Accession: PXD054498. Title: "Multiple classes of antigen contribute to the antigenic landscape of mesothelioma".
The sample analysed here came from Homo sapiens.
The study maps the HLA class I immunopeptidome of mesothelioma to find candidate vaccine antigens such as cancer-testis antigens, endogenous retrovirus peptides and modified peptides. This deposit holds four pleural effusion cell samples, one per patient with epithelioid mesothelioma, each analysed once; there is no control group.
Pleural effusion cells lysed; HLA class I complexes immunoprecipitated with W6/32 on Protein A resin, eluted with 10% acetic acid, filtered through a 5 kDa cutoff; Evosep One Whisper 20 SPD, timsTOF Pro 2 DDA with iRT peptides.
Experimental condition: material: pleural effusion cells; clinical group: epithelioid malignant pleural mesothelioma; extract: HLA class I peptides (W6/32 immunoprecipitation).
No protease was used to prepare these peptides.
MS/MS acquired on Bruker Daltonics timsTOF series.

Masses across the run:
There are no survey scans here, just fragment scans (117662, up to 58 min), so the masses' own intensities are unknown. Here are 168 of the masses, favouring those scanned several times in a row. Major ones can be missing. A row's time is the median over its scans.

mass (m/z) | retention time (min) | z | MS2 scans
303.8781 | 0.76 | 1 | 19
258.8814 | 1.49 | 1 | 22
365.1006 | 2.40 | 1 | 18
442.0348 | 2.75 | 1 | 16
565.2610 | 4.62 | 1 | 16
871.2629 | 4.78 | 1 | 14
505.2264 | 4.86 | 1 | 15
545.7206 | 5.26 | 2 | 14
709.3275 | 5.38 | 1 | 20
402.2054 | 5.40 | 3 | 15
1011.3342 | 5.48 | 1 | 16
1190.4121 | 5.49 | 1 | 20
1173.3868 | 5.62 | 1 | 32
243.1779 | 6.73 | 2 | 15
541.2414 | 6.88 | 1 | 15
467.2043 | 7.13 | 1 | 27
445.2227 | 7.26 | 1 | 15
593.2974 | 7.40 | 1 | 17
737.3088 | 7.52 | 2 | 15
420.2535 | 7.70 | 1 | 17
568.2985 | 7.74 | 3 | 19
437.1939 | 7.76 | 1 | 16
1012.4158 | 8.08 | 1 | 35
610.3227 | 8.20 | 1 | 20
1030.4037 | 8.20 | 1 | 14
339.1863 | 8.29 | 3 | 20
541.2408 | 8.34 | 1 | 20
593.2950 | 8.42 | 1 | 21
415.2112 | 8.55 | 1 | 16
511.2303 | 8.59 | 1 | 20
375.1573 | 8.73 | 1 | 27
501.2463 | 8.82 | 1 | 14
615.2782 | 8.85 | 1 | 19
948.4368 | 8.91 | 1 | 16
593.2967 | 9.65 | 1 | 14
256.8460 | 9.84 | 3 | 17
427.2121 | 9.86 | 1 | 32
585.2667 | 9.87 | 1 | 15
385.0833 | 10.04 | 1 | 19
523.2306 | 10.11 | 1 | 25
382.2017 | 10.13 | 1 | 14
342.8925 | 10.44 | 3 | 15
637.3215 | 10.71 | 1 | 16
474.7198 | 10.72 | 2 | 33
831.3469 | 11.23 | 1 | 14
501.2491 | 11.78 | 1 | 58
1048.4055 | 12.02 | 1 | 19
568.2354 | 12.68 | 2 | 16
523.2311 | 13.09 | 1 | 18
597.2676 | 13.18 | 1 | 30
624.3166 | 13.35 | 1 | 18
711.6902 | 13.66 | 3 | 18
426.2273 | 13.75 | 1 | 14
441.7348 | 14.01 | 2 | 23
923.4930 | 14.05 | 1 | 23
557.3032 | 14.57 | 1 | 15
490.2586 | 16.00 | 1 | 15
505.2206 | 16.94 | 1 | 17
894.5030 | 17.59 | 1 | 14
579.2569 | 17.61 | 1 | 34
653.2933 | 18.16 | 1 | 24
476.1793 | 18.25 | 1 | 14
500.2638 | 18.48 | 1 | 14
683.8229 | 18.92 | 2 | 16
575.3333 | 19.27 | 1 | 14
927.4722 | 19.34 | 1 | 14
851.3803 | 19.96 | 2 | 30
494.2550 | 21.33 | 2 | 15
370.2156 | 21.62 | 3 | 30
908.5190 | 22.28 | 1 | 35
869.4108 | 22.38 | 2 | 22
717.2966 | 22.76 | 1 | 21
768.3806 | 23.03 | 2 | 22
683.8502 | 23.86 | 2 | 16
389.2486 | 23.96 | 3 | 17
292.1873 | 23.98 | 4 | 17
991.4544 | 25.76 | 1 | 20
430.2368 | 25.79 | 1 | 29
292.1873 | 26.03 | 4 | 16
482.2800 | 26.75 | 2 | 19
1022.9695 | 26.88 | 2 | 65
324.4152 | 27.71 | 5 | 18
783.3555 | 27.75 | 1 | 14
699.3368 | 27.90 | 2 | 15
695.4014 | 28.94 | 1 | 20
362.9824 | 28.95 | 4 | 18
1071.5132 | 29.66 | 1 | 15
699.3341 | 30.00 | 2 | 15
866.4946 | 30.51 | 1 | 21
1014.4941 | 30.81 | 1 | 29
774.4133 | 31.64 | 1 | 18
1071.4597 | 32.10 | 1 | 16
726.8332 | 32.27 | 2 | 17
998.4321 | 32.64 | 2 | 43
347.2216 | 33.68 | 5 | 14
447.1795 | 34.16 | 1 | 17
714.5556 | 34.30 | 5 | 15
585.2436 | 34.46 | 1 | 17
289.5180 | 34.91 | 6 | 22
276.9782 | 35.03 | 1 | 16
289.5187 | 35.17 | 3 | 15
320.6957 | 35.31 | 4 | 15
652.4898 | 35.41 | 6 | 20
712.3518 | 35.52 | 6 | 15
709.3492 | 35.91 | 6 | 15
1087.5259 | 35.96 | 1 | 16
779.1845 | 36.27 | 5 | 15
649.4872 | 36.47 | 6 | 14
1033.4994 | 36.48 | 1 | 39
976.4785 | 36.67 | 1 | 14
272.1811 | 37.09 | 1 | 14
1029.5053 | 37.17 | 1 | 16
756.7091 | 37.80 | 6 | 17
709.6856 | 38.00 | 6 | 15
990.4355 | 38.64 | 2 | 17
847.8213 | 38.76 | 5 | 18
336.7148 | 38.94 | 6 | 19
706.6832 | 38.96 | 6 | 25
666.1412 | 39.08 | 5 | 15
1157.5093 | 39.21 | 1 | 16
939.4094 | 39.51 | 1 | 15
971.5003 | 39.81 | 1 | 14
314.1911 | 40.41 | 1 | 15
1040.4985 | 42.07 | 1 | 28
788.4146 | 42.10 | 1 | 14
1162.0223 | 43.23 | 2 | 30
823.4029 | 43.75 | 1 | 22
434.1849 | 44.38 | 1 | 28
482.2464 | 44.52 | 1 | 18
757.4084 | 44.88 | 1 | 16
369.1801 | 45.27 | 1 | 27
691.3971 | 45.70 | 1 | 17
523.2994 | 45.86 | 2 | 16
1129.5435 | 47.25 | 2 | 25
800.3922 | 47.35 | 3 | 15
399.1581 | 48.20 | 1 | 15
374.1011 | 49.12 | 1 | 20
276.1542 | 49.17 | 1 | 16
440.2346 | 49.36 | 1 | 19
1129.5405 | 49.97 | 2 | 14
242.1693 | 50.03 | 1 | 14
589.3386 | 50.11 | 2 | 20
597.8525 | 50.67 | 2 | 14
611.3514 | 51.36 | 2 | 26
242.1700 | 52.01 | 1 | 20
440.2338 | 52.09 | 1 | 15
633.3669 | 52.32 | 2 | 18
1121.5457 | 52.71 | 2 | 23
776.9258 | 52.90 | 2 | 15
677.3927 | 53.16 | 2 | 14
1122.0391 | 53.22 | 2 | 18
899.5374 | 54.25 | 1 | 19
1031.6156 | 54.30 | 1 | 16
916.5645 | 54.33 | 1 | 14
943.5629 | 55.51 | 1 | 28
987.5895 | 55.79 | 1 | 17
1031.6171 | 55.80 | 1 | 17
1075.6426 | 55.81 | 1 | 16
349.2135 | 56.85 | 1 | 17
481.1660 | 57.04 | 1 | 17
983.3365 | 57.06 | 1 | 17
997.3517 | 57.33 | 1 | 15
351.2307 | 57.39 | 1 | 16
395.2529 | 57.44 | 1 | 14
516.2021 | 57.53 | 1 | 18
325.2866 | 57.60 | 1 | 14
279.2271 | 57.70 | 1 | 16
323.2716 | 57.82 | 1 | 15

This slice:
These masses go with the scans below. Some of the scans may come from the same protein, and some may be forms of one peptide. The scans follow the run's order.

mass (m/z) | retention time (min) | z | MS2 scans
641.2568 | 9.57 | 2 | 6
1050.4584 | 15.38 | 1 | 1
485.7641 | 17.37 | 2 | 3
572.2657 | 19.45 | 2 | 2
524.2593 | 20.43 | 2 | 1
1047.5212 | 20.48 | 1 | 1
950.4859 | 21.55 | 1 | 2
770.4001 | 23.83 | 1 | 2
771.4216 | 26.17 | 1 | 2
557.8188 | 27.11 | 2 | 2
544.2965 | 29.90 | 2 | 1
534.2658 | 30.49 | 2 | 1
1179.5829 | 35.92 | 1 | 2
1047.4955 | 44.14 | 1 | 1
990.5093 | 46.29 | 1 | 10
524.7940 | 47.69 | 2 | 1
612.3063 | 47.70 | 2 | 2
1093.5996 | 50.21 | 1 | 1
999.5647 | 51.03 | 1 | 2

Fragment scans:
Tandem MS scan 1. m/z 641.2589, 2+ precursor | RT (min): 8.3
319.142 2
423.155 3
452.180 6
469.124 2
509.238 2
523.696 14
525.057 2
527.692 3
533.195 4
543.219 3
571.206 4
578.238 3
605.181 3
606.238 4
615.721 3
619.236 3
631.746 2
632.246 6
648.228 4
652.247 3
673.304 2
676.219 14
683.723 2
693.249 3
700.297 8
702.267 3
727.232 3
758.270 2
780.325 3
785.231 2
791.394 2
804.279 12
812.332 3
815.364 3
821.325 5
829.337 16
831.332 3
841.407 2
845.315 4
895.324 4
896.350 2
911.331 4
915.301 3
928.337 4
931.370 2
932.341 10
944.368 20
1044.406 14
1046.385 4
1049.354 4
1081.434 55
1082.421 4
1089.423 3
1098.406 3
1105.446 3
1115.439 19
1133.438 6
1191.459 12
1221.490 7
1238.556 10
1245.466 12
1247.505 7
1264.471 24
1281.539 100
Assignment: no confident match

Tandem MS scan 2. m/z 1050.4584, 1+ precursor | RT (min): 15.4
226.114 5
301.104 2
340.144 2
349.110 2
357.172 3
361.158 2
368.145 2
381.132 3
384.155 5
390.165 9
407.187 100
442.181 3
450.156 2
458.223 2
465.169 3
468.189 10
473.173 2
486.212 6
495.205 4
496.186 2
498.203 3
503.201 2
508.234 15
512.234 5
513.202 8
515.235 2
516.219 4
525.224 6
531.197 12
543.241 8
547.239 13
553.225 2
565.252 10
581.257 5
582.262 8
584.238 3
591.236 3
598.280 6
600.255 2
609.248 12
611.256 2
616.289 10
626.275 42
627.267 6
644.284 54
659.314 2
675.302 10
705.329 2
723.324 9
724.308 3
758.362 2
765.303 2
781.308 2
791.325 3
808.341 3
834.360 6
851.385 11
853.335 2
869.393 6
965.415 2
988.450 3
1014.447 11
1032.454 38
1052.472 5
Assignment: ELDQGTPQY
How sure: 99%
Close rivals: none found
Protein: Protein kinase C and casein kinase substrate in neurons protein 2 (PACSIN2, Q9UNF0)
Assigned peaks:
226.114 5 internal PQ
301.104 2 ?
340.144 2 ?
349.110 2 ?
357.172 3 internal LDQ
361.158 2 ?
368.145 2 ?
381.132 3 ?
384.155 5 ?
390.165 9 ?
407.187 100 y3
442.181 3 ?
450.156 2 ?
458.223 2 a4
465.169 3 ?
468.189 10 ?
473.173 2 ?
486.212 6 b4
495.205 4 ?
496.186 2 ?
498.203 3 ?
503.201 2 ?
508.234 15 y4
512.234 5 ?
513.202 8 ?
515.235 2 a5
516.219 4 ?
525.224 6 b5-H2O
531.197 12 ?
543.241 8 b5
547.239 13 y5-H2O
553.225 2 ?
565.252 10 y5
581.257 5 ?
582.262 8 ?
584.238 3 ?
591.236 3 ?
598.280 6 ?
600.255 2 ?
609.248 12 ?
611.256 2 ?
616.289 10 a6
626.275 42 b6-H2O
627.267 6 b6-NH3
644.284 54 b6
659.314 2 ?
675.302 10 y6-H2O
705.329 2 ?
723.324 9 b7-H2O
724.308 3 b7-NH3
758.362 2 ?
765.303 2 ?
781.308 2 ?
791.325 3 y7-NH3
808.341 3 y7
834.360 6 ?
851.385 11 b8-H2O
853.335 2 ?
869.393 6 b8
965.415 2 ?
988.450 3 ?
1014.447 11 ?
1032.454 38 precursor-H2O
1052.472 5 ?

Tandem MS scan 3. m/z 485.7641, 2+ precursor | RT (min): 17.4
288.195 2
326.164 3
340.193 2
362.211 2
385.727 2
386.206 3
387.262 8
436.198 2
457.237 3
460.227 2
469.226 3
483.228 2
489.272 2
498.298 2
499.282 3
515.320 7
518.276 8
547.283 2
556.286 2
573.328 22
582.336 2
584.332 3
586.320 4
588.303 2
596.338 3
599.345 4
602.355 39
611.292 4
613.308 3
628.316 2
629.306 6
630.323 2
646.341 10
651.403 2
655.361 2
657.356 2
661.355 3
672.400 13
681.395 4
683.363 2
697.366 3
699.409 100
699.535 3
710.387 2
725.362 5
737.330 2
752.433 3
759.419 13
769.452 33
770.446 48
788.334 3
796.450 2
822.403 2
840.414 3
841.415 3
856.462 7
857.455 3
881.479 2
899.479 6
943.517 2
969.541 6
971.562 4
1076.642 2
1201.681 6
Assignment: AEAPSQVRL
How sure: 99%
Close rivals: none found
Protein: Chondroitin sulfate glucuronyltransferase (CHPF2, Q9P2E5)
Assigned peaks:
288.195 2 y2
326.164 3 ?
340.193 2 ?
362.211 2 ?
385.727 2 y7(2+)
386.206 3 ?
387.262 8 y3
436.198 2 ?
457.237 3 ?
460.227 2 ?
469.226 3 ?
483.228 2 ?
489.272 2 ?
498.298 2 y4-NH3
499.282 3 ?
515.320 7 y4
518.276 8 ?
547.283 2 ?
556.286 2 ?
573.328 22 ?
582.336 2 ?
584.332 3 y5-H2O
586.320 4 ?
588.303 2 ?
596.338 3 ?
599.345 4 ?
602.355 39 y5
611.292 4 ?
613.308 3 ?
628.316 2 ?
629.306 6 ?
630.323 2 ?
646.341 10 ?
651.403 2 ?
655.361 2 ?
657.356 2 ?
661.355 3 ?
672.400 13 ?
681.395 4 y6-H2O
683.363 2 ?
697.366 3 ?
699.409 100 y6
699.535 3 ?
710.387 2 ?
725.362 5 ?
737.330 2 ?
752.433 3 y7-H2O
759.419 13 ?
769.452 33 ?
770.446 48 y7
788.334 3 ?
796.450 2 ?
822.403 2 b8-NH3
840.414 3 ?
841.415 3 ?
856.462 7 ?
857.455 3 ?
881.479 2 y8-H2O
899.479 6 y8
943.517 2 ?
969.541 6 ?
971.562 4 ?
1076.642 2 ?
1201.681 6 ?

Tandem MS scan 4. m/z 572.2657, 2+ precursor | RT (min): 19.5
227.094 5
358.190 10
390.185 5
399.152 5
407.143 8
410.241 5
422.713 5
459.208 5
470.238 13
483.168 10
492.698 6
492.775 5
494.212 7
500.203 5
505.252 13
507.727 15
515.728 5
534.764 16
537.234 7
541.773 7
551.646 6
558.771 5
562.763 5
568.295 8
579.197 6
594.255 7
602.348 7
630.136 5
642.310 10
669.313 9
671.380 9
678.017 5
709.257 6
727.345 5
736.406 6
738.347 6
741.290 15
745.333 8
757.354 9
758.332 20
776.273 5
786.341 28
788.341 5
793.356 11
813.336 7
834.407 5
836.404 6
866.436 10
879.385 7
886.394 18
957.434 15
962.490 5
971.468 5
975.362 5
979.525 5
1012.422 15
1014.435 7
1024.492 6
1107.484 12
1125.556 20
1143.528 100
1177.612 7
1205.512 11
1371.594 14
Assignment: KEEDFHPEL
How sure: 90%
Close rivals: none found
Protein: ARF GTPase-activating protein GIT1 (GIT1, Q9Y2X7)
Assigned peaks:
227.094 5 ?
358.190 10 y3
390.185 5 ?
399.152 5 ?
407.143 8 ?
410.241 5 ?
422.713 5 ?
459.208 5 ?
470.238 13 ?
483.168 10 ?
492.698 6 ?
492.775 5 ?
494.212 7 ?
500.203 5 ?
505.252 13 ?
507.727 15 ?
515.728 5 ?
534.764 16 ?
537.234 7 ?
541.773 7 ?
551.646 6 ?
558.771 5 ?
562.763 5 ?
568.295 8 ?
579.197 6 ?
594.255 7 ?
602.348 7 ?
630.136 5 ?
642.310 10 y5
669.313 9 ?
671.380 9 ?
678.017 5 ?
709.257 6 ?
727.345 5 ?
736.406 6 ?
738.347 6 ?
741.290 15 ?
745.333 8 ?
757.354 9 y6
758.332 20 a6
776.273 5 ?
786.341 28 b6
788.341 5 ?
793.356 11 ?
813.336 7 ?
834.407 5 ?
836.404 6 ?
866.436 10 ?
879.385 7 ?
886.394 18 y7
957.434 15 ?
962.490 5 ?
971.468 5 ?
975.362 5 ?
979.525 5 ?
1012.422 15 b8
1014.435 7 ?
1024.492 6 ?
1107.484 12 ?
1125.556 20 ?
1143.528 100 precursor
1177.612 7 ?
1205.512 11 ?
1371.594 14 ?

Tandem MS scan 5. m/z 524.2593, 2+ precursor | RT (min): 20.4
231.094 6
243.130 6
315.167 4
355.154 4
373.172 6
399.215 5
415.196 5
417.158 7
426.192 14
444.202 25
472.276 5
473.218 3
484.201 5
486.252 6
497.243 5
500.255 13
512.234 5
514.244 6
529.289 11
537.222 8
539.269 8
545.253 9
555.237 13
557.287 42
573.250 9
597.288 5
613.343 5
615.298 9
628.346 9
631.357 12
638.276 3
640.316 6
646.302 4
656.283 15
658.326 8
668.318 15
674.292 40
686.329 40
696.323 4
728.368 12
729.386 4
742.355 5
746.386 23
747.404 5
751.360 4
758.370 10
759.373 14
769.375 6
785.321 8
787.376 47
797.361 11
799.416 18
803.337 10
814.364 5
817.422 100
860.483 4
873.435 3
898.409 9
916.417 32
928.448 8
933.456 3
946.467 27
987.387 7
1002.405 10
Assignment: TEADKEIEL
How sure: 99%
Close rivals: none found
Protein: KN motif and ankyrin repeat domain-containing protein 1 (KANK1, Q14678)
Assigned peaks:
231.094 6 b2
243.130 6 y2-H2O
315.167 4 internal ADK
355.154 4 internal DKE-H2O
373.172 6 internal DKE
399.215 5 ?
415.196 5 ?
417.158 7 b4
426.192 14 ?
444.202 25 internal EADK
472.276 5 ?
473.218 3 ?
484.201 5 ?
486.252 6 internal DKEI
497.243 5 ?
500.255 13 ?
512.234 5 ?
514.244 6 ?
529.289 11 ?
537.222 8 ?
539.269 8 ?
545.253 9 b5
555.237 13 ?
557.287 42 ?
573.250 9 ?
597.288 5 ?
613.343 5 ?
615.298 9 ?
628.346 9 ?
631.357 12 y5
638.276 3 ?
640.316 6 ?
646.302 4 a6
656.283 15 b6-H2O
658.326 8 ?
668.318 15 ?
674.292 40 b6
686.329 40 ?
696.323 4 ?
728.368 12 ?
729.386 4 ?
742.355 5 ?
746.386 23 y6
747.404 5 ?
751.360 4 ?
758.370 10 ?
759.373 14 a7
769.375 6 ?
785.321 8 ?
787.376 47 b7
797.361 11 ?
799.416 18 y7-H2O
803.337 10 ?
814.364 5 ?
817.422 100 y7
860.483 4 ?
873.435 3 ?
898.409 9 b8-H2O
916.417 32 b8
928.448 8 y8-H2O
933.456 3 ?
946.467 27 y8
987.387 7 ?
1002.405 10 ?

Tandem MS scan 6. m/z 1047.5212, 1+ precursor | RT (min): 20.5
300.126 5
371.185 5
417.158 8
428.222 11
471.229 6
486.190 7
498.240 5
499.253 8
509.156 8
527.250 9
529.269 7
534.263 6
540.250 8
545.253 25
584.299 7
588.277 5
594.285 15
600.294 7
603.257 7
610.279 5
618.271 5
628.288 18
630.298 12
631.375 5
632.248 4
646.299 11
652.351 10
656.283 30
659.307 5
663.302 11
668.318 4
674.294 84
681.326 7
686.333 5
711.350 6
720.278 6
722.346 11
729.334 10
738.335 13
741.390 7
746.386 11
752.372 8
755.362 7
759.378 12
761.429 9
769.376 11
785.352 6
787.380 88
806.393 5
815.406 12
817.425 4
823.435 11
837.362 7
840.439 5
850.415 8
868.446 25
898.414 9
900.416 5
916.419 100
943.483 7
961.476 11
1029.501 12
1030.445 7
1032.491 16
The same neutral mass as scan 5, at another charge and at about the same time. Shared peaks include scan 5's b4, b5, b6, b7, b8, y6 and y7.
Assignment: TEADKEIEL
How sure: 99%
Close rivals: none found
Protein: KN motif and ankyrin repeat domain-containing protein 1 (KANK1, Q14678)
Assigned peaks:
300.126 5 ?
371.185 5 ?
417.158 8 b4
428.222 11 ?
471.229 6 ?
486.190 7 ?
498.240 5 ?
499.253 8 ?
509.156 8 ?
527.250 9 ?
529.269 7 ?
534.263 6 ?
540.250 8 ?
545.253 25 b5
584.299 7 ?
588.277 5 ?
594.285 15 ?
600.294 7 ?
603.257 7 ?
610.279 5 ?
618.271 5 ?
628.288 18 ?
630.298 12 ?
631.375 5 ?
632.248 4 ?
646.299 11 a6
652.351 10 ?
656.283 30 b6-H2O
659.307 5 ?
663.302 11 ?
668.318 4 ?
674.294 84 b6
681.326 7 ?
686.333 5 ?
711.350 6 ?
720.278 6 ?
722.346 11 ?
729.334 10 ?
738.335 13 ?
741.390 7 ?
746.386 11 y6
752.372 8 ?
755.362 7 ?
759.378 12 a7
761.429 9 ?
769.376 11 ?
785.352 6 ?
787.380 88 b7
806.393 5 ?
815.406 12 ?
817.425 4 y7
823.435 11 ?
837.362 7 ?
840.439 5 ?
850.415 8 ?
868.446 25 ?
898.414 9 b8-H2O
900.416 5 ?
916.419 100 b8
943.483 7 ?
961.476 11 ?
1029.501 12 precursor-H2O
1030.445 7 ?
1032.491 16 ?

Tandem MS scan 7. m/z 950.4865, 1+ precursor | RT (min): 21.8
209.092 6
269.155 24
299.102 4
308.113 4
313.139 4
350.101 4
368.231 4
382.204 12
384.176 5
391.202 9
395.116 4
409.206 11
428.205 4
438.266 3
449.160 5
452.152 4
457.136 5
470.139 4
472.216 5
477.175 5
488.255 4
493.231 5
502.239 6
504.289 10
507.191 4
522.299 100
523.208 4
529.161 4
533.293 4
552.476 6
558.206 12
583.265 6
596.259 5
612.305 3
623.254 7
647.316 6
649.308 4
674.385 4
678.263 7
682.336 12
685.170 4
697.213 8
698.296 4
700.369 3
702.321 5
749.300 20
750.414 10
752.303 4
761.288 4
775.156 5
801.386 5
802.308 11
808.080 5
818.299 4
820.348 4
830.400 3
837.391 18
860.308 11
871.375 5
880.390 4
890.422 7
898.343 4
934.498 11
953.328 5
Assignment: AEVEPGVHL
How sure: 99%
Close rivals: none found
Protein: Putative PIP5K1A and PSMD4-like protein (PIPSL, A2A3N6) (or a close relative)
Assigned peaks:
209.092 6 ?
269.155 24 y2
299.102 4 ?
308.113 4 ?
313.139 4 ?
350.101 4 ?
368.231 4 y3
382.204 12 ?
384.176 5 ?
391.202 9 internal PGVH
395.116 4 ?
409.206 11 ?
428.205 4 ?
438.266 3 ?
449.160 5 ?
452.152 4 ?
457.136 5 ?
470.139 4 ?
472.216 5 ?
477.175 5 ?
488.255 4 ?
493.231 5 ?
502.239 6 ?
504.289 10 ?
507.191 4 ?
522.299 100 y5
523.208 4 ?
529.161 4 ?
533.293 4 ?
552.476 6 ?
558.206 12 ?
583.265 6 b6
596.259 5 ?
612.305 3 ?
623.254 7 ?
647.316 6 ?
649.308 4 ?
674.385 4 ?
678.263 7 ?
682.336 12 b7
685.170 4 ?
697.213 8 ?
698.296 4 ?
700.369 3 ?
702.321 5 ?
749.300 20 ?
750.414 10 y7
752.303 4 ?
761.288 4 ?
775.156 5 ?
801.386 5 b8-H2O
802.308 11 ?
808.080 5 ?
818.299 4 ?
820.348 4 ?
830.400 3 ?
837.391 18 ?
860.308 11 ?
871.375 5 ?
880.390 4 ?
890.422 7 ?
898.343 4 ?
934.498 11 ?
953.328 5 ?

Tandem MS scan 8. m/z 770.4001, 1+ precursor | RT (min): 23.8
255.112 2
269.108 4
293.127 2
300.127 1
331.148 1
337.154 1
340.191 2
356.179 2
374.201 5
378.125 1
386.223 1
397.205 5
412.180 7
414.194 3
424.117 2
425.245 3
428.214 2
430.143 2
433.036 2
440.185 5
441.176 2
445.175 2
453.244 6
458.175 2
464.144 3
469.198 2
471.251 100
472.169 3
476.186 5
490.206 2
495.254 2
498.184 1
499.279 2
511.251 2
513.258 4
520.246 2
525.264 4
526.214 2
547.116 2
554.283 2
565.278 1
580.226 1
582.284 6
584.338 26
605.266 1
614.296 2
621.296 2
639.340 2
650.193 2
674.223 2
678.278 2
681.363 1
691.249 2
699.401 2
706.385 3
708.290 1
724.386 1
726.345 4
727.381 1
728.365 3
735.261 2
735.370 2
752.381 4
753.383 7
Assignment: GELPAGGGL
How sure: 60%
Close rivals: DALPGGAAV, 20%; ADLPGGQI, 10%
The fragments do not clearly separate these candidates.
Protein: Ribonucleoprotein PTB-binding 1 (RAVER1, Q8IY67), if the peptide is right
Assigned peaks (best match):
255.112 2 ?
269.108 4 ?
293.127 2 ?
300.127 1 ?
331.148 1 ?
337.154 1 ?
340.191 2 ?
356.179 2 ?
374.201 5 y5
378.125 1 ?
386.223 1 ?
397.205 5 b4
412.180 7 ?
414.194 3 ?
424.117 2 ?
425.245 3 ?
428.214 2 ?
430.143 2 ?
433.036 2 ?
440.185 5 ?
441.176 2 ?
445.175 2 ?
453.244 6 ?
458.175 2 ?
464.144 3 ?
469.198 2 ?
471.251 100 y6
472.169 3 ?
476.186 5 ?
490.206 2 ?
495.254 2 ?
498.184 1 ?
499.279 2 ?
511.251 2 ?
513.258 4 ?
520.246 2 ?
525.264 4 b6
526.214 2 ?
547.116 2 ?
554.283 2 a7
565.278 1 ?
580.226 1 ?
582.284 6 b7
584.338 26 y7
605.266 1 ?
614.296 2 ?
621.296 2 b8-H2O
639.340 2 ?
650.193 2 ?
674.223 2 ?
678.278 2 ?
681.363 1 ?
691.249 2 ?
699.401 2 ?
706.385 3 ?
708.290 1 ?
724.386 1 ?
726.345 4 ?
727.381 1 ?
728.365 3 ?
735.261 2 ?
735.370 2 ?
752.381 4 precursor-H2O
753.383 7 ?

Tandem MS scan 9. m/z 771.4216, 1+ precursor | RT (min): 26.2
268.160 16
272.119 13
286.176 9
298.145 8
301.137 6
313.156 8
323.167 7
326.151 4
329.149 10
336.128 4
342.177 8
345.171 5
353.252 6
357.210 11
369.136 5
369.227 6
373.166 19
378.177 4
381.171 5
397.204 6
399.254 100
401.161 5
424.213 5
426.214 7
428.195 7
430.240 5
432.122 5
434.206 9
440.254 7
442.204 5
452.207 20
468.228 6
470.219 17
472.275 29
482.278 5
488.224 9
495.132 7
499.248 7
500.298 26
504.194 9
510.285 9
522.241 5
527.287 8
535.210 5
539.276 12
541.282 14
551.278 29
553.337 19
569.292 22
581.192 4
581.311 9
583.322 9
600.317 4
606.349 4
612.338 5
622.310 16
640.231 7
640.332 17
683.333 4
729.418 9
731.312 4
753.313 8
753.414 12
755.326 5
Assignment: AEATPVAL
How sure: 99%
Close rivals: none found
Protein: Coiled-coil domain-containing protein 97 (CCDC97, Q96F63)
Assigned peaks:
268.160 16 internal PVA
272.119 13 b3
286.176 9 ?
298.145 8 ?
301.137 6 ?
313.156 8 ?
323.167 7 ?
326.151 4 ?
329.149 10 ?
336.128 4 ?
342.177 8 ?
345.171 5 a4
353.252 6 ?
357.210 11 ?
369.136 5 ?
369.227 6 ?
373.166 19 b4
378.177 4 ?
381.171 5 ?
397.204 6 ?
399.254 100 y4
401.161 5 ?
424.213 5 ?
426.214 7 ?
428.195 7 ?
430.240 5 ?
432.122 5 ?
434.206 9 ?
440.254 7 ?
442.204 5 ?
452.207 20 b5-H2O
468.228 6 ?
470.219 17 b5
472.275 29 ?
482.278 5 y5-H2O
488.224 9 ?
495.132 7 ?
499.248 7 ?
500.298 26 y5
504.194 9 ?
510.285 9 ?
522.241 5 ?
527.287 8 ?
535.210 5 ?
539.276 12 ?
541.282 14 a6
551.278 29 b6-H2O
553.337 19 y6-H2O
569.292 22 b6
581.192 4 ?
581.311 9 ?
583.322 9 ?
600.317 4 ?
606.349 4 ?
612.338 5 ?
622.310 16 b7-H2O
640.231 7 ?
640.332 17 b7
683.333 4 ?
729.418 9 ?
731.312 4 ?
753.313 8 ?
753.414 12 precursor-H2O
755.326 5 ?

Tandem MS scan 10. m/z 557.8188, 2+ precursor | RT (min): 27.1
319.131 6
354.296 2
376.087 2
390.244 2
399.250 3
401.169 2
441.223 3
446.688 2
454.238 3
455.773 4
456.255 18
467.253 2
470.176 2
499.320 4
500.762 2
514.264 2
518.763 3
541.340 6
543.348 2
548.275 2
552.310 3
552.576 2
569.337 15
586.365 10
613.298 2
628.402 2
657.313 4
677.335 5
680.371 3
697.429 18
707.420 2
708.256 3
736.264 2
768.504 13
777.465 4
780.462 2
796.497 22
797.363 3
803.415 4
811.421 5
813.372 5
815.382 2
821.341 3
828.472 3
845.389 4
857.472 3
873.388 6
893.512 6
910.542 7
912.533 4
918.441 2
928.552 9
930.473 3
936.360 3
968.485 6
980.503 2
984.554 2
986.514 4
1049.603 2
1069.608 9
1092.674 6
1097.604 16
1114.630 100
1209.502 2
Assignment: RVAEIKVNW
How sure: 99%
Close rivals: none found
Protein: Serine/threonine-protein kinase SMG1 (SMG1, Q96Q15)
Assigned peaks:
319.131 6 ?
354.296 2 ?
376.087 2 ?
390.244 2 b7-NH3(2+)
399.250 3 ?
401.169 2 ?
441.223 3 ?
446.688 2 ?
454.238 3 ?
455.773 4 b8(2+)
456.255 18 b4
467.253 2 ?
470.176 2 ?
499.320 4 ?
500.762 2 ?
514.264 2 ?
518.763 3 ?
541.340 6 a5
543.348 2 ?
548.275 2 ?
552.310 3 b5-NH3
552.576 2 ?
569.337 15 b5
586.365 10 ?
613.298 2 ?
628.402 2 ?
657.313 4 ?
677.335 5 ?
680.371 3 ?
697.429 18 b6
707.420 2 ?
708.256 3 ?
736.264 2 ?
768.504 13 a7
777.465 4 ?
780.462 2 ?
796.497 22 b7
797.363 3 ?
803.415 4 ?
811.421 5 ?
813.372 5 ?
815.382 2 ?
821.341 3 ?
828.472 3 ?
845.389 4 ?
857.472 3 ?
873.388 6 ?
893.512 6 b8-NH3
910.542 7 b8
912.533 4 ?
918.441 2 ?
928.552 9 ?
930.473 3 ?
936.360 3 ?
968.485 6 ?
980.503 2 ?
984.554 2 ?
986.514 4 ?
1049.603 2 ?
1069.608 9 ?
1092.674 6 ?
1097.604 16 ?
1114.630 100 precursor
1209.502 2 ?

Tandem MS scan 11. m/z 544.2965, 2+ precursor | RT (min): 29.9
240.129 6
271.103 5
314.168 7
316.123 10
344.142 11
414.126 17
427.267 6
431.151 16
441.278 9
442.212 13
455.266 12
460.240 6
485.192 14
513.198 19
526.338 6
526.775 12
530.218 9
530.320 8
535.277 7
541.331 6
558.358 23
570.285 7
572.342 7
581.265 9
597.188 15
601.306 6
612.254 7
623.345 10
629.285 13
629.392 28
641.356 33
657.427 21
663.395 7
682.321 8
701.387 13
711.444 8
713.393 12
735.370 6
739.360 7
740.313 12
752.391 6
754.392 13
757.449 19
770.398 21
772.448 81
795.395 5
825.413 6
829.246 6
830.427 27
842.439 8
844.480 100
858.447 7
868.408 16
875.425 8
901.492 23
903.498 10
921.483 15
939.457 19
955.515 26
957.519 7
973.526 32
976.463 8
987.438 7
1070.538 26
Assignment: WEDVVQKAL
How sure: 90%
Close rivals: none found
Protein: Male-enhanced antigen 1 (MEA1, Q16626)
Assigned peaks:
240.129 6 ?
271.103 5 ?
314.168 7 internal DVV
316.123 10 b2
344.142 11 internal EDV
414.126 17 ?
427.267 6 internal VQKA
431.151 16 b3
441.278 9 y4-H2O
442.212 13 ?
455.266 12 ?
460.240 6 ?
485.192 14 ?
513.198 19 ?
526.338 6 ?
526.775 12 ?
530.218 9 b4
530.320 8 ?
535.277 7 precursor-H2O(2+)
541.331 6 y5-NH3
558.358 23 y5
570.285 7 ?
572.342 7 ?
581.265 9 ?
597.188 15 ?
601.306 6 ?
612.254 7 ?
623.345 10 ?
629.285 13 b5
629.392 28 ?
641.356 33 ?
657.427 21 y6
663.395 7 ?
682.321 8 ?
701.387 13 ?
711.444 8 ?
713.393 12 ?
735.370 6 ?
739.360 7 ?
740.313 12 b6-NH3
752.391 6 ?
754.392 13 ?
757.449 19 ?
770.398 21 ?
772.448 81 y7
795.395 5 ?
825.413 6 ?
829.246 6 ?
830.427 27 ?
842.439 8 ?
844.480 100 ?
858.447 7 ?
868.408 16 b7-NH3
875.425 8 ?
901.492 23 y8
903.498 10 ?
921.483 15 ?
939.457 19 b8-NH3
955.515 26 ?
957.519 7 ?
973.526 32 ?
976.463 8 ?
987.438 7 ?
1070.538 26 ?
Likely also present: LESQVRELL [z=2] - y4 530.320, y5 629.392, b6 713.393, y6 757.449, b7 842.439, y7 844.480, b8 955.515, y8 973.526

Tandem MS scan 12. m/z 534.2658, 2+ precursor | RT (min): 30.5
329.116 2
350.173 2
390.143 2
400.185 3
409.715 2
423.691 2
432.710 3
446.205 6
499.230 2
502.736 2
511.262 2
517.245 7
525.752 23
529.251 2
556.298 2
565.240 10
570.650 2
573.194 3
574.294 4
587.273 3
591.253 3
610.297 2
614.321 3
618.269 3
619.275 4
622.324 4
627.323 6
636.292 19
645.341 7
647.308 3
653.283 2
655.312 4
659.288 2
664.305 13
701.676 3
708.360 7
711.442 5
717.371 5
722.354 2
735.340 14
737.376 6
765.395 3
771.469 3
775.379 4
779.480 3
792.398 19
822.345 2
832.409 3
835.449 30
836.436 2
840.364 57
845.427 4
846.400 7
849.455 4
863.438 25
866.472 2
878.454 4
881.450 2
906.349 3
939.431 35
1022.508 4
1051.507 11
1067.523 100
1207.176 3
Assignment: KVCDKAFAW
How sure: 99%
Close rivals: none found
Protein: Zinc finger protein 600 (ZNF600, Q6ZNG1)
Assigned peaks:
329.116 2 ?
350.173 2 ?
390.143 2 ?
400.185 3 ?
409.715 2 ?
423.691 2 ?
432.710 3 ?
446.205 6 b4
499.230 2 ?
502.736 2 ?
511.262 2 ?
517.245 7 ?
525.752 23 precursor-NH3(2+)
529.251 2 ?
556.298 2 b5-H2O
565.240 10 ?
570.650 2 ?
573.194 3 ?
574.294 4 b5
587.273 3 ?
591.253 3 ?
610.297 2 ?
614.321 3 ?
618.269 3 ?
619.275 4 ?
622.324 4 y5
627.323 6 b6-H2O
636.292 19 ?
645.341 7 b6
647.308 3 ?
653.283 2 ?
655.312 4 ?
659.288 2 ?
664.305 13 ?
701.676 3 ?
708.360 7 ?
711.442 5 ?
717.371 5 ?
722.354 2 ?
735.340 14 ?
737.376 6 ?
765.395 3 ?
771.469 3 ?
775.379 4 b7-NH3
779.480 3 ?
792.398 19 b7
822.345 2 y7-H2O
832.409 3 ?
835.449 30 a8
836.436 2 ?
840.364 57 y7
845.427 4 b8-H2O
846.400 7 b8-NH3
849.455 4 ?
863.438 25 b8
866.472 2 ?
878.454 4 ?
881.450 2 ?
906.349 3 ?
939.431 35 y8
1022.508 4 ?
1051.507 11 ?
1067.523 100 precursor
1207.176 3 ?

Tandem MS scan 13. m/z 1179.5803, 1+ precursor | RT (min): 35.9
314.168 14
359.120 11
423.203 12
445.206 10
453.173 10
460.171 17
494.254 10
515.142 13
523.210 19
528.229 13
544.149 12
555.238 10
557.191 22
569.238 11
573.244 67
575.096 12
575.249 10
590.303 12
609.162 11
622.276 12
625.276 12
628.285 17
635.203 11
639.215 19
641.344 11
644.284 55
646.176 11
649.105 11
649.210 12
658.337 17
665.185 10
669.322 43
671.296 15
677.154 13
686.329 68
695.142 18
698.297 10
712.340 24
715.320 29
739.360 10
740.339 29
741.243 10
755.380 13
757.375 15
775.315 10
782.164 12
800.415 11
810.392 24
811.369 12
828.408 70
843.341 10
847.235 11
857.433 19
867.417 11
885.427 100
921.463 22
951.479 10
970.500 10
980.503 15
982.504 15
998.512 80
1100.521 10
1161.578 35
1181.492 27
Assignment: LTDDQIAAGLY
How sure: 99%
Close rivals: none found
Protein: KN motif and ankyrin repeat domain-containing protein 1 (KANK1, Q14678)
Assigned peaks:
314.168 14 ?
359.120 11 internal DDQ
423.203 12 ?
445.206 10 b4
453.173 10 ?
460.171 17 internal TDDQ
494.254 10 y5
515.142 13 ?
523.210 19 ?
528.229 13 ?
544.149 12 ?
555.238 10 b5-H2O
557.191 22 ?
569.238 11 ?
573.244 67 b5
575.096 12 ?
575.249 10 ?
590.303 12 ?
609.162 11 ?
622.276 12 ?
625.276 12 ?
628.285 17 ?
635.203 11 ?
639.215 19 ?
641.344 11 ?
644.284 55 ?
646.176 11 ?
649.105 11 ?
649.210 12 ?
658.337 17 a6
665.185 10 ?
669.322 43 b6-NH3
671.296 15 ?
677.154 13 ?
686.329 68 b6
695.142 18 ?
698.297 10 ?
712.340 24 ?
715.320 29 ?
739.360 10 b7-H2O
740.339 29 b7-NH3
741.243 10 ?
755.380 13 ?
757.375 15 b7
775.315 10 ?
782.164 12 ?
800.415 11 a8
810.392 24 b8-H2O
811.369 12 b8-NH3
828.408 70 b8
843.341 10 ?
847.235 11 ?
857.433 19 a9
867.417 11 b9-H2O
885.427 100 b9
921.463 22 ?
951.479 10 ?
970.500 10 ?
980.503 15 b10-H2O
982.504 15 ?
998.512 80 b10
1100.521 10 ?
1161.578 35 precursor-H2O
1181.492 27 ?

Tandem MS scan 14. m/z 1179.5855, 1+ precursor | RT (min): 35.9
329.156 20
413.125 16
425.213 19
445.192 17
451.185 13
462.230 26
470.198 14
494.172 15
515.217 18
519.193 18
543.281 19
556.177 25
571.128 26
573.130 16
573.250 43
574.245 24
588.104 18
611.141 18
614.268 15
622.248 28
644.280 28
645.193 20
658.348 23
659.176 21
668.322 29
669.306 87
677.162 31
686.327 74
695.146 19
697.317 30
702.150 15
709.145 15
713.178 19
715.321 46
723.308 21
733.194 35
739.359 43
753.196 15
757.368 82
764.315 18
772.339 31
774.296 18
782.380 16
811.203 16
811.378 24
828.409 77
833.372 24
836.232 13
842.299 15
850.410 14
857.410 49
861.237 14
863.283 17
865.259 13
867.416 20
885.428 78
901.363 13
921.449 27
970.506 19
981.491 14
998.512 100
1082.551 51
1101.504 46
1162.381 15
Same precursor as scan 13 and at about the same time. Shared peaks include scan 13's b5, b6, b7, b8, b9 and b10.
Assignment: LTDDQIAAGLY
How sure: 99%
Close rivals: none found
Protein: KN motif and ankyrin repeat domain-containing protein 1 (KANK1, Q14678)
Assigned peaks:
329.156 20 ?
413.125 16 ?
425.213 19 ?
445.192 17 b4
451.185 13 ?
462.230 26 ?
470.198 14 ?
494.172 15 ?
515.217 18 ?
519.193 18 ?
543.281 19 ?
556.177 25 ?
571.128 26 ?
573.130 16 ?
573.250 43 b5
574.245 24 b5 13C
588.104 18 ?
611.141 18 ?
614.268 15 ?
622.248 28 ?
644.280 28 ?
645.193 20 ?
658.348 23 a6
659.176 21 ?
668.322 29 b6-H2O
669.306 87 b6-NH3
677.162 31 ?
686.327 74 b6
695.146 19 ?
697.317 30 ?
702.150 15 ?
709.145 15 ?
713.178 19 ?
715.321 46 ?
723.308 21 ?
733.194 35 ?
739.359 43 b7-H2O
753.196 15 ?
757.368 82 b7
764.315 18 ?
772.339 31 ?
774.296 18 ?
782.380 16 ?
811.203 16 ?
811.378 24 b8-NH3
828.409 77 b8
833.372 24 ?
836.232 13 ?
842.299 15 ?
850.410 14 ?
857.410 49 ?
861.237 14 ?
863.283 17 ?
865.259 13 ?
867.416 20 b9-H2O
885.428 78 b9
901.363 13 ?
921.449 27 ?
970.506 19 a10
981.491 14 b10-NH3
998.512 100 b10
1082.551 51 ?
1101.504 46 ?
1162.381 15 ?

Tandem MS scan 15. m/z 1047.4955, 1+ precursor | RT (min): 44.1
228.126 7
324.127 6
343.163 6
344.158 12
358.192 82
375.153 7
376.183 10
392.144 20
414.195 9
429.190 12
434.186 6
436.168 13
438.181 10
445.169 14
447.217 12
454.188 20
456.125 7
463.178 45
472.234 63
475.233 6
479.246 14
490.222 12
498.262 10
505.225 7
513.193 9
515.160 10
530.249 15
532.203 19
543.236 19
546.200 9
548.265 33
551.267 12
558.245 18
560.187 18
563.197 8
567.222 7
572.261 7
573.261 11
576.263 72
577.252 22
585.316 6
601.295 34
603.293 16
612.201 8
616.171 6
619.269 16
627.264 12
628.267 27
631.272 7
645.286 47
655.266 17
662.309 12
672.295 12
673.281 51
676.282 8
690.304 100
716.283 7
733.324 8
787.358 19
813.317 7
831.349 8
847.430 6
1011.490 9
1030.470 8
Assignment: AEFDLNPEL
How sure: 99%
Close rivals: none found
Protein: RAS guanyl-releasing protein 2 (RASGRP2, Q7LDG7)
Assigned peaks:
228.126 7 ?
324.127 6 ?
343.163 6 internal DLN
344.158 12 ?
358.192 82 y3
375.153 7 ?
376.183 10 internal FDL
392.144 20 internal EFD
414.195 9 ?
429.190 12 ?
434.186 6 ?
436.168 13 ?
438.181 10 ?
445.169 14 b4-H2O
447.217 12 ?
454.188 20 ?
456.125 7 ?
463.178 45 b4
472.234 63 y4
475.233 6 ?
479.246 14 ?
490.222 12 internal FDLN
498.262 10 ?
505.225 7 internal EFDL
513.193 9 ?
515.160 10 ?
530.249 15 ?
532.203 19 ?
543.236 19 ?
546.200 9 ?
548.265 33 a5
551.267 12 ?
558.245 18 b5-H2O
560.187 18 ?
563.197 8 ?
567.222 7 ?
572.261 7 ?
573.261 11 ?
576.263 72 b5
577.252 22 ?
585.316 6 y5
601.295 34 ?
603.293 16 ?
612.201 8 ?
616.171 6 ?
619.269 16 ?
627.264 12 ?
628.267 27 ?
631.272 7 ?
645.286 47 ?
655.266 17 ?
662.309 12 a6
672.295 12 b6-H2O
673.281 51 b6-NH3
676.282 8 ?
690.304 100 b6
716.283 7 ?
733.324 8 ?
787.358 19 b7
813.317 7 ?
831.349 8 ?
847.430 6 y7
1011.490 9 ?
1030.470 8 precursor-NH3

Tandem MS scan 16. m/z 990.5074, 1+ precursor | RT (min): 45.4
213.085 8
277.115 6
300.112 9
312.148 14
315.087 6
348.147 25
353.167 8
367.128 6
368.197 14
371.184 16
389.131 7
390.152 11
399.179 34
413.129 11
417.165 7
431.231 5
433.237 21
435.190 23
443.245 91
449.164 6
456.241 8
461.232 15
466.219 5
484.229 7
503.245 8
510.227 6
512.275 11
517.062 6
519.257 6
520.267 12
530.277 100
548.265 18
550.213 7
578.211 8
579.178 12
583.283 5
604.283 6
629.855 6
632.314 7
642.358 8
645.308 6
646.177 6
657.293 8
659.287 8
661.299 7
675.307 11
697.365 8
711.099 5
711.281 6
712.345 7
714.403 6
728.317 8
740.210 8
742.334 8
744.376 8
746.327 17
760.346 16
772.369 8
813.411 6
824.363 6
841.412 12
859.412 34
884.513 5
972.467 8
Assignment: FEAISPDVL
How sure: 99%
Close rivals: none found
Protein: KN motif and ankyrin repeat domain-containing protein 1 (KANK1, Q14678)
Assigned peaks:
213.085 8 internal PD
277.115 6 b2
300.112 9 internal SPD
312.148 14 internal PDV
315.087 6 ?
348.147 25 b3
353.167 8 ?
367.128 6 ?
368.197 14 ?
371.184 16 ?
389.131 7 ?
390.152 11 ?
399.179 34 internal SPDV
413.129 11 ?
417.165 7 ?
431.231 5 ?
433.237 21 a4
435.190 23 ?
443.245 91 y4
449.164 6 ?
456.241 8 ?
461.232 15 b4
466.219 5 ?
484.229 7 ?
503.245 8 ?
510.227 6 ?
512.275 11 y5-H2O
517.062 6 ?
519.257 6 ?
520.267 12 a5
530.277 100 y5
548.265 18 b5
550.213 7 ?
578.211 8 ?
579.178 12 ?
583.283 5 ?
604.283 6 ?
629.855 6 ?
632.314 7 ?
642.358 8 ?
645.308 6 b6
646.177 6 ?
657.293 8 ?
659.287 8 ?
661.299 7 ?
675.307 11 ?
697.365 8 ?
711.099 5 ?
711.281 6 ?
712.345 7 ?
714.403 6 y7
728.317 8 ?
740.210 8 ?
742.334 8 b7-H2O
744.376 8 ?
746.327 17 ?
760.346 16 b7
772.369 8 ?
813.411 6 ?
824.363 6 ?
841.412 12 b8-H2O
859.412 34 b8
884.513 5 ?
972.467 8 ?

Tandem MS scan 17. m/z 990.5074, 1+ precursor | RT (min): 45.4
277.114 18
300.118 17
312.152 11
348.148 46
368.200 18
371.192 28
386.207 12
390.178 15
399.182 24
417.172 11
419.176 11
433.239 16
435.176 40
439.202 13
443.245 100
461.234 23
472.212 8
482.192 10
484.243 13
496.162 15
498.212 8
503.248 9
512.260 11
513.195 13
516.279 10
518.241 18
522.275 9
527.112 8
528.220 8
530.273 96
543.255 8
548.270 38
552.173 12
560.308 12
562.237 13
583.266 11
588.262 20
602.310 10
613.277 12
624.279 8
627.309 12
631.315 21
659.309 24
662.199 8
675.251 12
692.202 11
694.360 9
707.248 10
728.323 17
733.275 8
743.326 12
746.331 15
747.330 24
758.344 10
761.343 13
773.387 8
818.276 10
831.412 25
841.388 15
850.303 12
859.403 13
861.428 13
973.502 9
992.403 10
Same precursor as scan 16 and at about the same time. The peaks in common include scan 16's b2, b3, b4, b5, b8, y4 and y5.
Assignment: FEAISPDVL
How sure: 99%
Close rivals: none found
Protein: KN motif and ankyrin repeat domain-containing protein 1 (KANK1, Q14678)
Assigned peaks:
277.114 18 b2
300.118 17 internal SPD
312.152 11 internal PDV
348.148 46 b3
368.200 18 ?
371.192 28 ?
386.207 12 ?
390.178 15 ?
399.182 24 internal SPDV
417.172 11 ?
419.176 11 ?
433.239 16 a4
435.176 40 ?
439.202 13 ?
443.245 100 y4
461.234 23 b4
472.212 8 ?
482.192 10 ?
484.243 13 ?
496.162 15 ?
498.212 8 ?
503.248 9 ?
512.260 11 y5-H2O
513.195 13 ?
516.279 10 ?
518.241 18 ?
522.275 9 ?
527.112 8 ?
528.220 8 ?
530.273 96 y5
543.255 8 ?
548.270 38 b5
552.173 12 ?
560.308 12 ?
562.237 13 ?
583.266 11 ?
588.262 20 ?
602.310 10 ?
613.277 12 ?
624.279 8 ?
627.309 12 b6-H2O
631.315 21 ?
659.309 24 ?
662.199 8 ?
675.251 12 ?
692.202 11 ?
694.360 9 ?
707.248 10 ?
728.323 17 ?
733.275 8 ?
743.326 12 ?
746.331 15 ?
747.330 24 ?
758.344 10 ?
761.343 13 ?
773.387 8 ?
818.276 10 ?
831.412 25 a8
841.388 15 b8-H2O
850.303 12 ?
859.403 13 b8
861.428 13 ?
973.502 9 ?
992.403 10 ?

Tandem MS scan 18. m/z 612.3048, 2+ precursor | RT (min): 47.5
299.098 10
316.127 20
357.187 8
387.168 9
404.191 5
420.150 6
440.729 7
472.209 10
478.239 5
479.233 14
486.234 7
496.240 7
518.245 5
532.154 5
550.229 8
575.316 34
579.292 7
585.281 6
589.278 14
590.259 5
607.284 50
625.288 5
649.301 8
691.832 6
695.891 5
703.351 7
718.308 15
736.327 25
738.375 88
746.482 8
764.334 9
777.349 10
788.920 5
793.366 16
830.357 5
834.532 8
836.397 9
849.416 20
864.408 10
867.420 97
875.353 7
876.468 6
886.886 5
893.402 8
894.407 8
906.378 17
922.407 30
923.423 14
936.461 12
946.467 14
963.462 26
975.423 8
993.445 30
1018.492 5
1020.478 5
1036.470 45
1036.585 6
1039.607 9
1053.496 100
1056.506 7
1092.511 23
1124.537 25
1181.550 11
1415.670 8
Assignment: VAWEYKWEL
How sure: 99%
Close rivals: none found
Protein: E3 ubiquitin-protein ligase TRIM68 (TRIM68, Q6AZZ1)
Assigned peaks:
299.098 10 ?
316.127 20 internal WE
357.187 8 b3
387.168 9 internal AWE
404.191 5 ?
420.150 6 ?
440.729 7 ?
472.209 10 ?
478.239 5 internal YKW
479.233 14 ?
486.234 7 b4
496.240 7 ?
518.245 5 y7-H2O(2+)
532.154 5 ?
550.229 8 internal AWEY
575.316 34 y4
579.292 7 ?
585.281 6 ?
589.278 14 ?
590.259 5 ?
607.284 50 internal WEYK
625.288 5 ?
649.301 8 b5
691.832 6 ?
695.891 5 ?
703.351 7 ?
718.308 15 ?
736.327 25 ?
738.375 88 y5
746.482 8 ?
764.334 9 ?
777.349 10 ?
788.920 5 ?
793.366 16 ?
830.357 5 ?
834.532 8 ?
836.397 9 ?
849.416 20 y6-H2O
864.408 10 ?
867.420 97 y6
875.353 7 ?
876.468 6 ?
886.886 5 ?
893.402 8 ?
894.407 8 ?
906.378 17 ?
922.407 30 ?
923.423 14 ?
936.461 12 ?
946.467 14 ?
963.462 26 b7
975.423 8 ?
993.445 30 ?
1018.492 5 ?
1020.478 5 ?
1036.470 45 y7-NH3
1036.585 6 ?
1039.607 9 ?
1053.496 100 y7
1056.506 7 ?
1092.511 23 b8
1124.537 25 y8
1181.550 11 ?
1415.670 8 ?

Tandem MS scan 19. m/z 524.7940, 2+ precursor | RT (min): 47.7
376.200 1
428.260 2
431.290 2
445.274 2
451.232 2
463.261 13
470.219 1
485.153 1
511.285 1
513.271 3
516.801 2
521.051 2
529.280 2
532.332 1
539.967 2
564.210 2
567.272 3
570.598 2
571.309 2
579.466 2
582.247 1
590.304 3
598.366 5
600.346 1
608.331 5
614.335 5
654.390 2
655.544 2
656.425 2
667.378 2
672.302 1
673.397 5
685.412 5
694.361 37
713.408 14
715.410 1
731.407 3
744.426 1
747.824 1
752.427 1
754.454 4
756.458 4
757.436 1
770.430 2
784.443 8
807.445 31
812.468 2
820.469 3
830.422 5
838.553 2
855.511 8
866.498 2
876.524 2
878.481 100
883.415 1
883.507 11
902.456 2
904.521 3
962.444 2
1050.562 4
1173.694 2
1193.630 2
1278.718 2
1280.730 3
Assignment: AVALSRWVF
How sure: 99%
Close rivals: none found
Protein: Dolichyl-diphosphooligosaccharide--protein glycosyltransferase 48 kDa subunit (DDOST, P39656)
Assigned peaks:
376.200 1 ?
428.260 2 internal ALSR
431.290 2 ?
445.274 2 ?
451.232 2 y3
463.261 13 ?
470.219 1 ?
485.153 1 ?
511.285 1 ?
513.271 3 ?
516.801 2 ?
521.051 2 ?
529.280 2 internal SRWV
532.332 1 ?
539.967 2 ?
564.210 2 ?
567.272 3 ?
570.598 2 ?
571.309 2 ?
579.466 2 ?
582.247 1 ?
590.304 3 y4-NH3
598.366 5 b6
600.346 1 ?
608.331 5 ?
614.335 5 ?
654.390 2 ?
655.544 2 ?
656.425 2 ?
667.378 2 ?
672.302 1 ?
673.397 5 ?
685.412 5 ?
694.361 37 y5
713.408 14 ?
715.410 1 ?
731.407 3 ?
744.426 1 ?
747.824 1 ?
752.427 1 ?
754.454 4 ?
756.458 4 ?
757.436 1 ?
770.430 2 ?
784.443 8 b7
807.445 31 y6
812.468 2 ?
820.469 3 ?
830.422 5 ?
838.553 2 ?
855.511 8 a8
866.498 2 ?
876.524 2 ?
878.481 100 y7
883.415 1 ?
883.507 11 b8
902.456 2 ?
904.521 3 ?
962.444 2 ?
1050.562 4 ?
1173.694 2 ?
1193.630 2 ?
1278.718 2 ?
1280.730 3 ?

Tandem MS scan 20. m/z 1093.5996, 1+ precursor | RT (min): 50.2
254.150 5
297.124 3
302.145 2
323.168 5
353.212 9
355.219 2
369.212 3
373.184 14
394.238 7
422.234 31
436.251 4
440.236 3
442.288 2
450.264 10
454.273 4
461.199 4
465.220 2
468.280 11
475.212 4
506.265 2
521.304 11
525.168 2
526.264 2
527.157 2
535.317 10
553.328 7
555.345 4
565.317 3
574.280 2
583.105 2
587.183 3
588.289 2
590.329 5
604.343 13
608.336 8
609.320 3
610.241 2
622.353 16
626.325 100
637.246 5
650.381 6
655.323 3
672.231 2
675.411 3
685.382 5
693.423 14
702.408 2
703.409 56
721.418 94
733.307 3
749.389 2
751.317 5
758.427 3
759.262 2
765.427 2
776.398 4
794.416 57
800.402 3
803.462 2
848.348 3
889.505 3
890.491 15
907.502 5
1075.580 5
Assignment: VSLPAPGVPAW
How sure: 99%
Close rivals: none found
Protein: Male-enhanced antigen 1 (MEA1, Q16626)
Assigned peaks:
254.150 5 internal PGV
297.124 3 ?
302.145 2 ?
323.168 5 internal PAPG
353.212 9 ?
355.219 2 ?
369.212 3 internal SLPA
373.184 14 y3
394.238 7 ?
422.234 31 internal PAPGV
436.251 4 ?
440.236 3 ?
442.288 2 ?
450.264 10 b5-H2O
454.273 4 ?
461.199 4 ?
465.220 2 ?
468.280 11 b5
475.212 4 ?
506.265 2 ?
521.304 11 ?
525.168 2 ?
526.264 2 ?
527.157 2 ?
535.317 10 ?
553.328 7 ?
555.345 4 ?
565.317 3 ?
574.280 2 ?
583.105 2 ?
587.183 3 ?
588.289 2 ?
590.329 5 ?
604.343 13 b7-H2O
608.336 8 ?
609.320 3 ?
610.241 2 ?
622.353 16 b7
626.325 100 y6
637.246 5 ?
650.381 6 ?
655.323 3 ?
672.231 2 ?
675.411 3 ?
685.382 5 ?
693.423 14 a8
702.408 2 ?
703.409 56 b8-H2O
721.418 94 b8
733.307 3 ?
749.389 2 ?
751.317 5 ?
758.427 3 ?
759.262 2 ?
765.427 2 ?
776.398 4 ?
794.416 57 y8
800.402 3 ?
803.462 2 ?
848.348 3 ?
889.505 3 b10
890.491 15 ?
907.502 5 y9
1075.580 5 precursor-H2O

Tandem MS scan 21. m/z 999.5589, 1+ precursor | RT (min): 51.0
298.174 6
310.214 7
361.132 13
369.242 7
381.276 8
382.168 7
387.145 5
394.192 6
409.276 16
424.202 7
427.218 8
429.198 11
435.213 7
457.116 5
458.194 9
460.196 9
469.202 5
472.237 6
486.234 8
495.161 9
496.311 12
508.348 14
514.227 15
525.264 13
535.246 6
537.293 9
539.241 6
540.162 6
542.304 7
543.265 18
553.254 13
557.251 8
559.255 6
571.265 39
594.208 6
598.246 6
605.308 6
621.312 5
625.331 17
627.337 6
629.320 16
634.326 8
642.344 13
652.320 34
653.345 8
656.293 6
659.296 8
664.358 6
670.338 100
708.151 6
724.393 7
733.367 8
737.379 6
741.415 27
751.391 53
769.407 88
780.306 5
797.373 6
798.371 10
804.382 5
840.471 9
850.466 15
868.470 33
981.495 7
Assignment: GSESPIVVVL
How sure: 99%
Close rivals: none found
Protein: Signal peptidase complex catalytic subunit SEC11A (SEC11A, P67812) (or a close relative)
Assigned peaks:
298.174 6 internal SPI
310.214 7 internal PIV
361.132 13 b4
369.242 7 ?
381.276 8 ?
382.168 7 ?
387.145 5 ?
394.192 6 ?
409.276 16 internal PIVV
424.202 7 ?
427.218 8 internal ESPI
429.198 11 ?
435.213 7 ?
457.116 5 ?
458.194 9 b5
460.196 9 ?
469.202 5 ?
472.237 6 ?
486.234 8 ?
495.161 9 ?
496.311 12 ?
508.348 14 internal PIVVV
514.227 15 ?
525.264 13 ?
535.246 6 ?
537.293 9 ?
539.241 6 ?
540.162 6 ?
542.304 7 ?
543.265 18 ?
553.254 13 b6-H2O
557.251 8 ?
559.255 6 ?
571.265 39 b6
594.208 6 ?
598.246 6 ?
605.308 6 ?
621.312 5 ?
625.331 17 ?
627.337 6 ?
629.320 16 ?
634.326 8 ?
642.344 13 a7
652.320 34 b7-H2O
653.345 8 ?
656.293 6 ?
659.296 8 ?
664.358 6 ?
670.338 100 b7
708.151 6 ?
724.393 7 ?
733.367 8 ?
737.379 6 ?
741.415 27 a8
751.391 53 b8-H2O
769.407 88 b8
780.306 5 ?
797.373 6 ?
798.371 10 ?
804.382 5 ?
840.471 9 a9
850.466 15 b9-H2O
868.470 33 b9
981.495 7 ?

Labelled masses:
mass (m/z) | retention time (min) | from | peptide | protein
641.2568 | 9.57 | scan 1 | no label | -
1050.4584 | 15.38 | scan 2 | ELDQGTPQY | PACSIN2
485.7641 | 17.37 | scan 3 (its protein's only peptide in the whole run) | AEAPSQVRL | CHPF2 (rests on one peptide)
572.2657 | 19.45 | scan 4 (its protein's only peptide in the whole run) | KEEDFHPEL | GIT1 (rests on one peptide)
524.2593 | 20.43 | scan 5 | TEADKEIEL | KANK1
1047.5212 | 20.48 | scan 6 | TEADKEIEL | KANK1
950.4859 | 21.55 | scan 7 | AEVEPGVHL | PIPSL (or a close relative)
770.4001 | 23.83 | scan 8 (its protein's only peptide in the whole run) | GELPAGGGL (uncertain) | RAVER1, if the peptide is right (rests on one peptide)
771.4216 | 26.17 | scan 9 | AEATPVAL | CCDC97
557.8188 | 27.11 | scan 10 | RVAEIKVNW | SMG1
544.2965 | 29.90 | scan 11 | WEDVVQKAL | MEA1
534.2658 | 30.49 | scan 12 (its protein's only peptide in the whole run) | KVCDKAFAW | ZNF600 (rests on one peptide)
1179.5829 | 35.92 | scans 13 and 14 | LTDDQIAAGLY | KANK1
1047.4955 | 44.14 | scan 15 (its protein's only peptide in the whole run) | AEFDLNPEL | RASGRP2 (rests on one peptide)
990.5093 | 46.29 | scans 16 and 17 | FEAISPDVL | KANK1
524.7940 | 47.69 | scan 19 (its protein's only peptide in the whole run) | AVALSRWVF | DDOST (rests on one peptide)
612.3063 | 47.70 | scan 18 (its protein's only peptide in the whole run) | VAWEYKWEL | TRIM68 (rests on one peptide)
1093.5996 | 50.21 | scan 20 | VSLPAPGVPAW | MEA1
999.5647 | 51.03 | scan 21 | GSESPIVVVL | SEC11A (or a close relative)

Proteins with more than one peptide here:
- Scans 5, 6, 13, 14, 16 and 17: 3 peptides of KN motif and ankyrin repeat domain-containing protein 1 (KANK1, Q14678). These scans cover residues 449-457, 955-965 and 1143-1151 of its 1352 residues.
- Scans 11 and 20: 2 peptides of Male-enhanced antigen 1 (MEA1, Q16626). These scans cover residues 148-158 and 167-175 of its 185 residues.